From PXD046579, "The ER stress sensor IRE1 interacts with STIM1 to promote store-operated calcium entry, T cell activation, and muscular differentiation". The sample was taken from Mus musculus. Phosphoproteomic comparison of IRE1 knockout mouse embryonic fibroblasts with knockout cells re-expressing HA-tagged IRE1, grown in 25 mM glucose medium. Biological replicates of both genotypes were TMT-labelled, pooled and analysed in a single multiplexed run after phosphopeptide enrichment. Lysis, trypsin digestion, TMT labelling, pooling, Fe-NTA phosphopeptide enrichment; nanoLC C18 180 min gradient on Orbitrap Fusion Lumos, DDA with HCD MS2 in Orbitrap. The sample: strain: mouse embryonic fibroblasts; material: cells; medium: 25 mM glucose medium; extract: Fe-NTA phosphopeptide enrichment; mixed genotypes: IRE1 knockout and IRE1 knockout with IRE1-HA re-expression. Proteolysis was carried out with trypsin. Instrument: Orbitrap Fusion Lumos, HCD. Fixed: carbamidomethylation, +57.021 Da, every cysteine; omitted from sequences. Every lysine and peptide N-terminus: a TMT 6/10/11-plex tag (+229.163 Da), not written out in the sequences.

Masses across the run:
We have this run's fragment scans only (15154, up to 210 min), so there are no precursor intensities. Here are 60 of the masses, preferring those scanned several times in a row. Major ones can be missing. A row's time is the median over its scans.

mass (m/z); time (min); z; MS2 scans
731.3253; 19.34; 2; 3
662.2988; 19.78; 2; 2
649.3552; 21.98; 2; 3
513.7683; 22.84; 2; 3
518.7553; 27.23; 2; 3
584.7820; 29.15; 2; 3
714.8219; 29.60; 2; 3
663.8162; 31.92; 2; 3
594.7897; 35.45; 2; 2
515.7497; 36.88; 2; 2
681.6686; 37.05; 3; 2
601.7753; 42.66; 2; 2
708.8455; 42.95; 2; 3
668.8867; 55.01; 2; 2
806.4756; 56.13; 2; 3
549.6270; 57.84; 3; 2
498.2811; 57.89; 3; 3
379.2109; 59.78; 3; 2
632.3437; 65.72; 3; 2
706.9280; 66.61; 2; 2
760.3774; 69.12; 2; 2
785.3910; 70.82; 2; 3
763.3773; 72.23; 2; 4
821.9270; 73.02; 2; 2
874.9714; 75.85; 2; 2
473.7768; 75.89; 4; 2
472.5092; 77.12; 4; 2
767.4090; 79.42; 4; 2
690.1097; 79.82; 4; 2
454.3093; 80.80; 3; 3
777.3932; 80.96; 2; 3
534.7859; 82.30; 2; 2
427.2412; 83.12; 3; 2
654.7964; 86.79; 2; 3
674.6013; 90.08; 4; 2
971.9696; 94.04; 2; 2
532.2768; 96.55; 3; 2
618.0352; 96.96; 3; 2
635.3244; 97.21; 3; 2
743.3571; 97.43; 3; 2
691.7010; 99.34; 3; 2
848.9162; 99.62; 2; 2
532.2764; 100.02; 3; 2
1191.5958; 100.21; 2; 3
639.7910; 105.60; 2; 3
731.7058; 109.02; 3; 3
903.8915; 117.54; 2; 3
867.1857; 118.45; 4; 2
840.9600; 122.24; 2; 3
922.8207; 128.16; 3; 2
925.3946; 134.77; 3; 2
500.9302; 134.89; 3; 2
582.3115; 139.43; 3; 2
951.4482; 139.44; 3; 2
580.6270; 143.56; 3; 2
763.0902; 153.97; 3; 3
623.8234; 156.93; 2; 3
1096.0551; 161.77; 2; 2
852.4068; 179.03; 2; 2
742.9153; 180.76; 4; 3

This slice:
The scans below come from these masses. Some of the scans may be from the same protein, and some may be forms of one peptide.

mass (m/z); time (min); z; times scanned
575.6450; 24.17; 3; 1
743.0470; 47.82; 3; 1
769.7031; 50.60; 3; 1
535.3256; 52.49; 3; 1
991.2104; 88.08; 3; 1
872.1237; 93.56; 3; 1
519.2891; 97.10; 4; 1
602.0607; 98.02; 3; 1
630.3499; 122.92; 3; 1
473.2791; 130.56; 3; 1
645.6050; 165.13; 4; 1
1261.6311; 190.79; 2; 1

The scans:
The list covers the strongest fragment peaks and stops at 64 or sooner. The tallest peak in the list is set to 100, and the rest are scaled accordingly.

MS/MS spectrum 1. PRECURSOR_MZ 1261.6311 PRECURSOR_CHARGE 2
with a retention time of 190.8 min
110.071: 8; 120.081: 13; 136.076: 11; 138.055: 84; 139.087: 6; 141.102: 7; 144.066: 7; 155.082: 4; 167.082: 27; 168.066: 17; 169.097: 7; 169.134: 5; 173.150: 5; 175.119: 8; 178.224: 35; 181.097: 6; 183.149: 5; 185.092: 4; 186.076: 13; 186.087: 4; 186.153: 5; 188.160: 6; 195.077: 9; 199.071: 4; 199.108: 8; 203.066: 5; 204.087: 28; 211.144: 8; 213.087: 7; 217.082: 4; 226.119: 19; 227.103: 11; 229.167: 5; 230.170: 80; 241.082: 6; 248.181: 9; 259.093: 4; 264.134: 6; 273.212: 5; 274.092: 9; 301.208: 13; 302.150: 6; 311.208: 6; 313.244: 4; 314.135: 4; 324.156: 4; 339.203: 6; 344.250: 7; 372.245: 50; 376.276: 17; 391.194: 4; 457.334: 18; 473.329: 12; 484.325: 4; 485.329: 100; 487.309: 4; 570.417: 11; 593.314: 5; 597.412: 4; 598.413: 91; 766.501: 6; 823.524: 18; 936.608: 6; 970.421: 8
Possible peptides: {"AALLWNQRECGFETPM[+15.9949]PTR": "30%"}
Fragment ions: b(3)+ = 485.329, b(4)+ = 598.413, intact tag = 230.170, b(2)+ = 372.245, a(3)+ = 457.334, imm F = 120.081, b(1)+ = 301.208, a(4)+ = 570.417, y(1)+ = 175.119, a(2)+ = 344.250, a(1)+ = 273.212

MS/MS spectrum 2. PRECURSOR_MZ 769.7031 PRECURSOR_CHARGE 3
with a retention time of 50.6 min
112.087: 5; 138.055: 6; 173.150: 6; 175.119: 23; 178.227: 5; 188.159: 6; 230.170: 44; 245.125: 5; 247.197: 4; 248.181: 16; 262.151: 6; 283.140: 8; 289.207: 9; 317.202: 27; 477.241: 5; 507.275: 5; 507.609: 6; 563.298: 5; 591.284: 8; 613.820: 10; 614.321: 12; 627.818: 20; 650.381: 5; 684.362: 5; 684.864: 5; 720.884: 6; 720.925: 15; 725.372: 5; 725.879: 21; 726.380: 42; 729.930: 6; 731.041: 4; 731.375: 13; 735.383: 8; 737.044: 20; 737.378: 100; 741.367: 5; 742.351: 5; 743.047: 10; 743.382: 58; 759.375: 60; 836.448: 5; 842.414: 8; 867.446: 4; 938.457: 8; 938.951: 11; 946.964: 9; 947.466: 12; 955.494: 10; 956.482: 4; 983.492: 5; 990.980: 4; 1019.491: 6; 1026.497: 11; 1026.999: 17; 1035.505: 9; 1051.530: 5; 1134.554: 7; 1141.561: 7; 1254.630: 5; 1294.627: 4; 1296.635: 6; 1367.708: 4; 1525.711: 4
Possible peptides: {"SPPREGSQGELT[+79.9663]PANSQSR": "99%"}
Fragment ions: y(7)+ = 759.375, intact tag = 230.170, b(1)+ = 317.202, y(1)+ = 175.119, b(12)-H3PO4++ = 725.879, b(10)++ = 627.818, precursor-H3PO4+++ = 737.044, y(18)-H3PO4++ M+1 = 947.466, y(9)-H3PO4+ = 955.494, y(18)-H3PO4++ = 946.964, a(1)+ = 289.207, y(8)-H3PO4+ = 842.414, internal PAN = 283.140, y(5)+ = 591.284, y(11)-H3PO4+ = 1141.561, y(2)+ = 262.151, b(6)-NH3+ = 836.448, b(11)++ M+1 = 684.864, b(9)++ = 563.298, y(2)-NH3+ = 245.125, y(4)+ = 477.241, y(7)-NH3+ = 742.351, b(10)+ = 1254.630, b(4)-NH3+ = 650.381, b(11)++ = 684.362, b(8)-NH3+ = 1051.530, y(7)-H2O+ = 741.367, imm R-NH3 = 112.087, b(11)+ = 1367.708

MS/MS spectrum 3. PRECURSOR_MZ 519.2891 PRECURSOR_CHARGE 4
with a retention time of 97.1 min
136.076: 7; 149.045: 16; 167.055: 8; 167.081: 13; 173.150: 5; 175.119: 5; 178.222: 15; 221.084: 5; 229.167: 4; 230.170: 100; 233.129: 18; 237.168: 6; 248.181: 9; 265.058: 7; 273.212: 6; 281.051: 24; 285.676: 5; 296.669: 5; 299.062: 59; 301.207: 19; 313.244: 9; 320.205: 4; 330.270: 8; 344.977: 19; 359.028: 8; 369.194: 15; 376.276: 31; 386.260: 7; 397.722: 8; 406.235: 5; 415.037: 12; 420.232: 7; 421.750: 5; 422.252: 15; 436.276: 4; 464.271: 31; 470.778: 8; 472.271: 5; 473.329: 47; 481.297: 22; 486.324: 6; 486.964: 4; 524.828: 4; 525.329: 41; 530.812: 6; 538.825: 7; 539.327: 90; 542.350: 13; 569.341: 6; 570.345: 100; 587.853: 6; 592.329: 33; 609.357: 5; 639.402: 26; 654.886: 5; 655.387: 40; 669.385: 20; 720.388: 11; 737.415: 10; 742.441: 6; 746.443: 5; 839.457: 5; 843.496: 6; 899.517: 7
Possible peptides: {"AYQQKPYPS[+79.9663]PK": "99%"}
Fragment ions: intact tag = 230.170, b(5)++ = 539.327, y(2)+ = 473.329, b(3)+ = 592.329, b(2)+ = 464.271, y(1)+ = 376.276, y(4)-H3PO4+ = 639.402, b(7)++ = 669.385, b(1)+ = 301.207, y(4)++ = 369.194, y(3)-H3PO4+ = 542.350, b(4)+ = 720.388, imm Y = 136.076, y(6)-H3PO4+ = 899.517, a(1)+ = 273.212, y(2)++ = 237.168, b(5)-NH3++ = 530.812, b(6)++ = 587.853, internal QKPY = 746.443, a(2)+ = 436.276, y(4)-H3PO4++ = 320.205

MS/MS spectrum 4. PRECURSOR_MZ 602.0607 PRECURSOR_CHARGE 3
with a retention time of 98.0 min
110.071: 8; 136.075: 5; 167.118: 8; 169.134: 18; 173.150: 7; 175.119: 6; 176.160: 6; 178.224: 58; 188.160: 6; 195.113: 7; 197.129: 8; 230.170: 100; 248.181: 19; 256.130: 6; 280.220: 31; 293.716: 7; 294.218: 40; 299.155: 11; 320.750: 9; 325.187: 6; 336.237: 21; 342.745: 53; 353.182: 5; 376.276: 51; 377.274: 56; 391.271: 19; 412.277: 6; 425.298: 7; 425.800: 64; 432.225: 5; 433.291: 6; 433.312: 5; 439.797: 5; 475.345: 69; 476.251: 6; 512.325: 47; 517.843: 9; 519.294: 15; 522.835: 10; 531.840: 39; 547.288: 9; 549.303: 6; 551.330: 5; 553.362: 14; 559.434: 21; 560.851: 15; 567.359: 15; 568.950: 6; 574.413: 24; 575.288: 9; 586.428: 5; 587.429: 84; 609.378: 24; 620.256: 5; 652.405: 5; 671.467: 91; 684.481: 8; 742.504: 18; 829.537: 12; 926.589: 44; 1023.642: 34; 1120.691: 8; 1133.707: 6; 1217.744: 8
Possible peptides: {"KPPPPSAPVVK": "99%"}
Fragment ions: intact tag = 230.170, y(4)+ = 671.467, b(1)+ = 587.429, y(2)+ = 475.345, b(2)++ = 342.745, y(1)+ = 376.276, y(8)++ = 512.325, y(7)+ = 926.589, b(1)++ = 294.218, b(6)++ = 531.840, y(8)+ = 1023.642, y(3)+ = 574.413, y(10)++ = 609.378, a(1)+ = 559.434, y(4)++ = 336.237, b(3)++ = 391.271, y(5)+ = 742.504, internal PV-CO = 169.134, b(7)++ = 567.359, y(9)++ = 560.851, y(6)+ = 829.537, b(6)-H2O++ = 522.835, internal PPPPSA = 547.288, internal PP-CO = 167.118, internal PV = 197.129, y(9)+ = 1120.691, b(2)+ = 684.481, y(10)+ = 1217.744, internal PP = 195.113, b(7)+ = 1133.707, internal PPPPS = 476.251, internal PPSAPV = 549.303, internal PSA = 256.130, internal PPSA = 353.182, b(4)++ = 439.797

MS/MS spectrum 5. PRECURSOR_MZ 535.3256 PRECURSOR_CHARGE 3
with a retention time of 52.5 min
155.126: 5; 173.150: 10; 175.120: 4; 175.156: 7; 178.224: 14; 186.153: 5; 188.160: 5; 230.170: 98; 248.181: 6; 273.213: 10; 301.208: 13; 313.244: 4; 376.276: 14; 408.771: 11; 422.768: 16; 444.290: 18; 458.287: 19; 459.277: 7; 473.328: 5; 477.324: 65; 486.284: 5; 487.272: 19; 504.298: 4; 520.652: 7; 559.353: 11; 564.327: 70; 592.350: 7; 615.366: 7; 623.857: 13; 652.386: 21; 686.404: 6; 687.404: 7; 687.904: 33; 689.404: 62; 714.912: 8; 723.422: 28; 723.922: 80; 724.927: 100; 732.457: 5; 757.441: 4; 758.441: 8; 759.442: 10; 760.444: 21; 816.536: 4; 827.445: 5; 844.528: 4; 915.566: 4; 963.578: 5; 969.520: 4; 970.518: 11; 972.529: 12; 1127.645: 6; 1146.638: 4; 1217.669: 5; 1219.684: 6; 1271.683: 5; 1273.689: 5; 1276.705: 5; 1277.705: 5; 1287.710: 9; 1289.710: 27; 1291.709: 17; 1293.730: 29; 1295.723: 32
Possible peptides: {"AGEKAPDTK": "99%"}
Fragment ions: intact tag = 230.170, b(7)++ = 564.327, y(2)+ = 477.324, y(4)+ = 689.404, y(8)++ = 652.386, y(5)+ = 760.444, b(5)++ = 458.287, b(3)+ = 487.272, b(4)++ = 422.768, y(1)+ = 376.276, b(1)+ = 301.208, y(6)++ = 559.353, a(1)+ = 273.213, y(7)-NH3++ = 615.366, y(3)+ = 592.350, a(3)+ = 459.277, b(7)+ = 1127.645, b(4)+ = 844.528, a(4)+ = 816.536, b(5)+ = 915.566

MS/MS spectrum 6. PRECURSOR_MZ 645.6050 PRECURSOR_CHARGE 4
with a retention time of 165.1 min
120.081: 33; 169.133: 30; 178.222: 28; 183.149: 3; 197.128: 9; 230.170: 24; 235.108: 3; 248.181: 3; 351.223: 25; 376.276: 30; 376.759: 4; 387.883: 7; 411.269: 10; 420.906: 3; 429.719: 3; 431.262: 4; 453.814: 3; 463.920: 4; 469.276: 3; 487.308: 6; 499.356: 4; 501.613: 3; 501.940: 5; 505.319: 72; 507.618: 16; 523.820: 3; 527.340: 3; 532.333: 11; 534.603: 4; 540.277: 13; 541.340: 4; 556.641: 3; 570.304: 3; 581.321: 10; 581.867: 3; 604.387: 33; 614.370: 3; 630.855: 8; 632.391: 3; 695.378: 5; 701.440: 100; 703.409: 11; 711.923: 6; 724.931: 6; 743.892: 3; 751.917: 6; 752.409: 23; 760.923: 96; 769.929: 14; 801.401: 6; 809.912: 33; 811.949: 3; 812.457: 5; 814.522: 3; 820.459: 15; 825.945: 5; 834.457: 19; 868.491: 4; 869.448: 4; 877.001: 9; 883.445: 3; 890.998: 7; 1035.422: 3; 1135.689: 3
Possible peptides: {"LRPRS[+79.9663]IEVENDFLPVEK": "99%"}
Fragment ions: y(4)+ = 701.440, b(11)-H3PO4++ = 760.923, y(2)+ = 505.319, b(11)++ = 809.912, imm F = 120.081, y(3)+ = 604.387, y(1)+ = 376.276, internal PV-CO = 169.133, y(4)++ = 351.223, intact tag = 230.170, b(12)-H3PO4++ = 834.457, b(11)+++ = 540.277, b(10)-H3PO4++ = 703.409, b(7)-H3PO4++ = 532.333, b(7)++ = 581.321, b(5)-H3PO4++ = 411.269, internal PV = 197.128, b(8)++ = 630.855, b(13)-H3PO4++ = 890.998, b(7)+++ = 387.883, y(2)-H2O+ = 487.308, b(11)-NH3++ = 801.401, b(9)++ = 695.378, b(10)+++ = 501.940, b(2)+ = 499.356, b(9)+++ = 463.920, b(4)++ = 376.759, b(8)+++ = 420.906, b(8)-H3PO4++ = 581.867, b(12)++ = 883.445, b(10)-NH3++ = 743.892, y(5)+ = 814.522

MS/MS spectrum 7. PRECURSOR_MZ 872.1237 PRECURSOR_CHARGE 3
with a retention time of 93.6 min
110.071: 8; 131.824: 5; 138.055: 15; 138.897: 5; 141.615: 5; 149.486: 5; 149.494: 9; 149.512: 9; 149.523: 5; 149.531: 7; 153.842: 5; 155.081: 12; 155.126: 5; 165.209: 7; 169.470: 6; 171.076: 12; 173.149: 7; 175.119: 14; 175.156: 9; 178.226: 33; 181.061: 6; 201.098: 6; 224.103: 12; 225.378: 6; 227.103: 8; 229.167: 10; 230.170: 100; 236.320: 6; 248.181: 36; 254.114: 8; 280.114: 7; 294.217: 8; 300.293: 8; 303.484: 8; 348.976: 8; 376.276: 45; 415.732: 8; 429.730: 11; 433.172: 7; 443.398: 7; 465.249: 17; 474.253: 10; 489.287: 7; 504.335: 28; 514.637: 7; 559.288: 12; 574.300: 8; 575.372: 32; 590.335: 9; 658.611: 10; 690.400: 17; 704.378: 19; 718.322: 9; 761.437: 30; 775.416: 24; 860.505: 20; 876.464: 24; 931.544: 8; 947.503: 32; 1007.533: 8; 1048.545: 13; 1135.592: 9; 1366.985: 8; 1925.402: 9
Possible peptides: {"GTTTNATATSTSTASTAVADAQK": "99%"}
Fragment ions: intact tag = 230.170, y(1)+ = 376.276, y(3)+ = 575.372, b(8)+ = 947.503, y(5)+ = 761.437, y(2)+ = 504.335, b(6)+ = 775.416, b(7)+ = 876.464, y(6)+ = 860.505, b(5)+ = 704.378, y(4)+ = 690.400, b(9)+ = 1048.545, b(4)+ = 590.335, y(7)+ = 931.544, b(3)+ = 489.287

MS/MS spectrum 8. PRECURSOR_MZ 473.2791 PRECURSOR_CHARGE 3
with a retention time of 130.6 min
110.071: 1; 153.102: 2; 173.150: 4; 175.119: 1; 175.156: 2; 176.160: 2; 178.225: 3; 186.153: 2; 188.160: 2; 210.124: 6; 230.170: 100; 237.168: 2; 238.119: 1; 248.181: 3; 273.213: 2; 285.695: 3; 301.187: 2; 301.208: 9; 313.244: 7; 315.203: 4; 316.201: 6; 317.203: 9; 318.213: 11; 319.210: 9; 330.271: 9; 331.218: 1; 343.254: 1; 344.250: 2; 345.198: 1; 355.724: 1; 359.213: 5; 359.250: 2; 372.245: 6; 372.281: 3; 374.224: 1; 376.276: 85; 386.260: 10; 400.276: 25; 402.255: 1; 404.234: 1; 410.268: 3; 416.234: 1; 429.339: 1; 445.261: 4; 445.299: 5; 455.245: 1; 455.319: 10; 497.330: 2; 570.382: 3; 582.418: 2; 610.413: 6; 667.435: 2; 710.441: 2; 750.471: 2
Possible peptides: {"AVPIGT[+79.9663]PPK": "99%"}
Fragment ions: intact tag = 230.170, y(1)+ = 376.276, b(2)+ = 400.276, y(2)-H2O+ = 455.319, b(1)+ = 301.208, b(4)+ = 610.413, y(3)+ = 570.382, y(3)++ = 285.695, a(2)+ = 372.281, b(5)+ = 667.435, b(3)+ = 497.330, y(2)++ = 237.168, y(5)-H3PO4+ = 710.441, y(1)-NH3+ = 359.250, b(6)-H3PO4+ = 750.471, a(1)+ = 273.213, a(4)+ = 582.418, y(5)-H3PO4++ = 355.724

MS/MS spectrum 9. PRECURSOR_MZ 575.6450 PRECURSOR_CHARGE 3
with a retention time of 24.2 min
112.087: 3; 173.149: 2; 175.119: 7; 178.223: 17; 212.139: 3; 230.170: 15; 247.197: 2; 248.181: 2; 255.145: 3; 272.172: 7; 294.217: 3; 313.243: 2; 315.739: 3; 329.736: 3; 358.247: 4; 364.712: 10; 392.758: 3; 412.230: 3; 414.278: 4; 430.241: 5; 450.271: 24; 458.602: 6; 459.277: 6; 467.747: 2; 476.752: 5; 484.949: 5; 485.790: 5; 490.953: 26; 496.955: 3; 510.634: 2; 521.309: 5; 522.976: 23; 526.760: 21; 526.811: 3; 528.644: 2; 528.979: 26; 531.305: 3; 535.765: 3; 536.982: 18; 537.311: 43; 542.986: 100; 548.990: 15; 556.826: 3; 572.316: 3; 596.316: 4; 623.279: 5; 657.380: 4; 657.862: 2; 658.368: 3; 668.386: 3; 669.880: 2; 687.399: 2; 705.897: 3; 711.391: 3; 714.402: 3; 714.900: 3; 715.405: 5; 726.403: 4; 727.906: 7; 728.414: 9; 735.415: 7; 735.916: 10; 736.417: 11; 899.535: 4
Possible peptides: {"KAGS[+79.9663]DAAASRPR": "99%"}
Fragment ions: precursor-H3PO4+++ = 542.986, b(5)-H3PO4++ = 450.271, intact tag = 230.170, y(7)++ = 364.712, y(7)+ = 728.414, y(1)+ = 175.119, y(2)+ = 272.172, b(7)-H3PO4++ = 521.309, b(6)-H3PO4++ = 485.790, b(3)++ = 358.247, b(5)-H3PO4+ = 899.535, y(6)+ = 657.380, b(8)-H3PO4++ = 556.826, b(1)++ = 294.217, imm R-NH3 = 112.087, b(4)-H3PO4++ = 392.758, internal ASRP = 412.230, y(7)-NH3+ = 711.391, b(2)++ = 329.736, y(2)-NH3+ = 255.145

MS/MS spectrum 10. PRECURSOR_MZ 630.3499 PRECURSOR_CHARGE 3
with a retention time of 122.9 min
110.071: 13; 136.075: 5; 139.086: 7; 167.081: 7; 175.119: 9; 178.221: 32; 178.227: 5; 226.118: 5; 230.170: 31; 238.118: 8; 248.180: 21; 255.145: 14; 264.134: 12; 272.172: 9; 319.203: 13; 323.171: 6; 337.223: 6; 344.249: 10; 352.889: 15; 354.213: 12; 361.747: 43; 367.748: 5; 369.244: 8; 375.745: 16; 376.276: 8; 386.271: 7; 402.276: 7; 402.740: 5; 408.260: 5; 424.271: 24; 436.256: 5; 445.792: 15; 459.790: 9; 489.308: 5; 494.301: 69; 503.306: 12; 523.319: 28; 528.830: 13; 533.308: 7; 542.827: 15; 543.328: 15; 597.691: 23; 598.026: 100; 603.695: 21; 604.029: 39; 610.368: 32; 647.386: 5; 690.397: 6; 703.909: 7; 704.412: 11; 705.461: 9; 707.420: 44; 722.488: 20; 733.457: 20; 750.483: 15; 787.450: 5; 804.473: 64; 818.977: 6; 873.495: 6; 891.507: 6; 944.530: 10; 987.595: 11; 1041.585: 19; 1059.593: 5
Possible peptides: {"RPGPLPAS[+79.9663]PPPQLPR": "99%"}
Fragment ions: b(8)-H3PO4++ = 494.301, y(7)+ = 804.473, y(6)+ = 707.420, y(5)+ = 610.368, intact tag = 230.170, b(3)-NH3+ = 523.319, b(6)++ = 424.271, precursor-H3PO4+++ = 597.691, b(5)-NH3+ = 733.457, a(5)+ = 722.488, y(10)-H3PO4+ = 1041.585, b(5)++ = 375.745, b(5)+ = 750.483, b(9)-H3PO4++ M+1 = 543.328, b(9)-H3PO4++ = 542.827, y(2)-NH3+ = 255.145, b(4)++ = 319.203, y(6)++ = 354.213, b(8)-H3PO4+ = 987.595, b(12)-H3PO4++ M+1 = 704.412, y(9)-H3PO4+ = 944.530, y(2)+ = 272.172, b(7)++ = 459.790, y(1)+ = 175.119, b(12)-H3PO4++ = 703.909, internal PPPQL = 533.308, b(1)+ = 386.271, y(8)-H3PO4+ = 873.495, internal PPQ = 323.171, y(6)-NH3+ = 690.397, internal PPQL = 436.256, y(7)++ = 402.740, internal PQ = 226.118, y(7)-NH3+ = 787.450

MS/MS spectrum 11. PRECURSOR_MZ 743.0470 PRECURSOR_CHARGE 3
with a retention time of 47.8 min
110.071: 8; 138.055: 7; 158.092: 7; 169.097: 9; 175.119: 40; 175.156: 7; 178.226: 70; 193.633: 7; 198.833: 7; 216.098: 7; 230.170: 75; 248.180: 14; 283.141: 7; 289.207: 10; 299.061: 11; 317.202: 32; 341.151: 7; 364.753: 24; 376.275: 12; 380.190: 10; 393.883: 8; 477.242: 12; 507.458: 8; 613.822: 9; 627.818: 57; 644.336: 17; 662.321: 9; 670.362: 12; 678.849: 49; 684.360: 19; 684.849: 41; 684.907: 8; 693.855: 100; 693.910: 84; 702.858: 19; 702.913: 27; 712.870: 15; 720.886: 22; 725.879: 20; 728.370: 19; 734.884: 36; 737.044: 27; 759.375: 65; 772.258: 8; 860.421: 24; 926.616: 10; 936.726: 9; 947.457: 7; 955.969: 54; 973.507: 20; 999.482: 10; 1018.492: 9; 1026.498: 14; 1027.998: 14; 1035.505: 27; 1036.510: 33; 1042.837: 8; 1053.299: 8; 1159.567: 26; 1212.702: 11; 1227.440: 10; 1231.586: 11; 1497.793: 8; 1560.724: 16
Against scan 2, the neutral mass is about 79.97 Da lighter. Shared peaks include that scan's b(1)+, b(10)++, b(11)++, y(1)+, y(4)+ and y(7)+.
Possible peptides: {"SPPREGSQGELTPANSQSR": "99%"}
Fragment ions: intact tag = 230.170, y(7)+ = 759.375, b(10)++ = 627.818, y(18)++ = 955.969, y(1)+ = 175.119, b(12)++ = 734.884, b(1)+ = 317.202, precursor-H2O+++ = 737.044, y(11)+ = 1159.567, y(8)+ = 860.421, b(12)-H2O++ = 725.879, y(9)+ = 973.507, b(11)++ = 684.360, y(15)+ = 1560.724, y(4)+ = 477.242, y(7)++ = 380.190, a(1)+ = 289.207, b(18)-NH3++ = 1018.492, y(6)+ = 662.321, y(18)-NH3++ = 947.457, internal PAN = 283.141, y(1)-NH3+ = 158.092

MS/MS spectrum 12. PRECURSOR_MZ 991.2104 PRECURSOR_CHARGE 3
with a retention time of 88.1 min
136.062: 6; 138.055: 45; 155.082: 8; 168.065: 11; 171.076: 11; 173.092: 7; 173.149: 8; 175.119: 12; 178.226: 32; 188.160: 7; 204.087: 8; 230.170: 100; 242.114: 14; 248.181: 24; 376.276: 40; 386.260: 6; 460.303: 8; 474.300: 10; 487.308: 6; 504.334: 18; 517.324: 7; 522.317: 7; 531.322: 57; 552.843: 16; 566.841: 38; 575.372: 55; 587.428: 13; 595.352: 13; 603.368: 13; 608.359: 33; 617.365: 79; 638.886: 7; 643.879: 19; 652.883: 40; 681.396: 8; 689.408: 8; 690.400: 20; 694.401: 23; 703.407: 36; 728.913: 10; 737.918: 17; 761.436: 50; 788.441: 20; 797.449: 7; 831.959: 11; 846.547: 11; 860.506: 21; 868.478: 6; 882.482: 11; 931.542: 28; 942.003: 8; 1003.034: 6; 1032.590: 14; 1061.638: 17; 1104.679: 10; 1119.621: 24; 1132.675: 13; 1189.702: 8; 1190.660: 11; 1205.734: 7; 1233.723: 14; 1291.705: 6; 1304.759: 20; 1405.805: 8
Against scan 7, the neutral mass is about 357.26 Da heavier. The peaks in common include that scan's y(1)+, y(2)+, y(3)+, y(4)+, y(5)+, y(6)+ and y(7)+. Moved by the same mass: scan 7's b(3)+ to 846.547 (b(4)+ here), b(5)+ to 1061.638 (b(6)+ here), b(6)+ to 1132.675 (b(7)+ here), b(7)+ to 1233.723 (b(8)+ here), b(8)+ to 1304.759 (b(9)+ here).
Possible peptides: {"KGTTTNATATSTSTASTAVADAQK": "99%"}
Fragment ions: intact tag = 230.170, b(8)++ = 617.365, b(6)++ = 531.322, y(3)+ = 575.372, y(5)+ = 761.436, y(1)+ = 376.276, b(9)++ = 652.883, b(7)++ = 566.841, b(10)++ = 703.407, b(8)-H2O++ = 608.359, y(7)+ = 931.542, y(9)+ = 1119.621, b(10)-H2O++ = 694.401, y(6)+ = 860.506, y(4)+ = 690.400, b(12)-H2O++ = 788.441, b(9)+ = 1304.759, b(9)-H2O++ = 643.879, y(2)+ = 504.334, b(11)-H2O++ = 737.918, b(6)+ = 1061.638, b(8)+ = 1233.723, y(8)+ = 1032.590, b(7)+ = 1132.675, b(1)+ = 587.428, b(14)-H2O++ = 882.482, y(10)+ = 1190.660, b(13)-H2O++ = 831.959, b(4)+ = 846.547, b(5)++ = 474.300, a(7)+ = 1104.679, b(10)+ = 1405.805, internal AT-H2O = 155.082, internal AT = 173.092, a(8)+ = 1205.734, b(6)-H2O++ = 522.317, b(12)++ = 797.449, y(11)+ = 1291.705, y(2)-NH3+ = 487.308

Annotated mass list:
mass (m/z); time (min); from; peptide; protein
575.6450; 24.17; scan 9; KAGS[+79.9663]DAAASRPR; Rpl6
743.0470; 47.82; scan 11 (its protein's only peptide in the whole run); SPPREGSQGELTPANSQSR; Gps1 (rests on one peptide)
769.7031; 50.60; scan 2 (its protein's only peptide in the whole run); SPPREGSQGELT[+79.9663]PANSQSR; Gps1 (rests on one peptide)
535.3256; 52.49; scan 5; AGEKAPDTK; Rpl6
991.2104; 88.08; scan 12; KGTTTNATATSTSTASTAVADAQK; Sap30bp
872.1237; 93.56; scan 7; GTTTNATATSTSTASTAVADAQK; Sap30bp
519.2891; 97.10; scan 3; AYQQKPYPS[+79.9663]PK; Cux1
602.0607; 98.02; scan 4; KPPPPSAPVVK; Sh3kbp1
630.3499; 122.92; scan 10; RPGPLPAS[+79.9663]PPPQLPR; Cux1
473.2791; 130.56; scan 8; AVPIGT[+79.9663]PPK; Patl1
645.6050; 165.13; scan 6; LRPRS[+79.9663]IEVENDFLPVEK; Sh3kbp1
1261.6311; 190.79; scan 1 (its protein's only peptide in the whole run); AALLWNQRECGFETPM[+15.9949]PTR (only a guess); Rhpn1, if the peptide is right (rests on one peptide)

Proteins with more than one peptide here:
- Scans 3 and 10: 2 peptides of Homeobox protein cut-like 1 (Cux1, P53564). These scans cover residues 420-434 and 1257-1267 of its 1515 residues.
- Scans 4 and 6: 2 peptides of SH3 domain-containing kinase-binding protein 1 (Sh3kbp1, Q8R550). These scans cover residues 270-286 and 383-393 of its 709 residues.
- Scans 5 and 9: 2 peptides of Large ribosomal subunit protein eL6 (Rpl6, P47911). These scans cover residues 2-10 and 18-29 of its 296 residues.
- Scans 7 and 12: 2 peptides of SAP30-binding protein (Sap30bp, Q02614). These scans cover residues 229-252 of its 308 residues.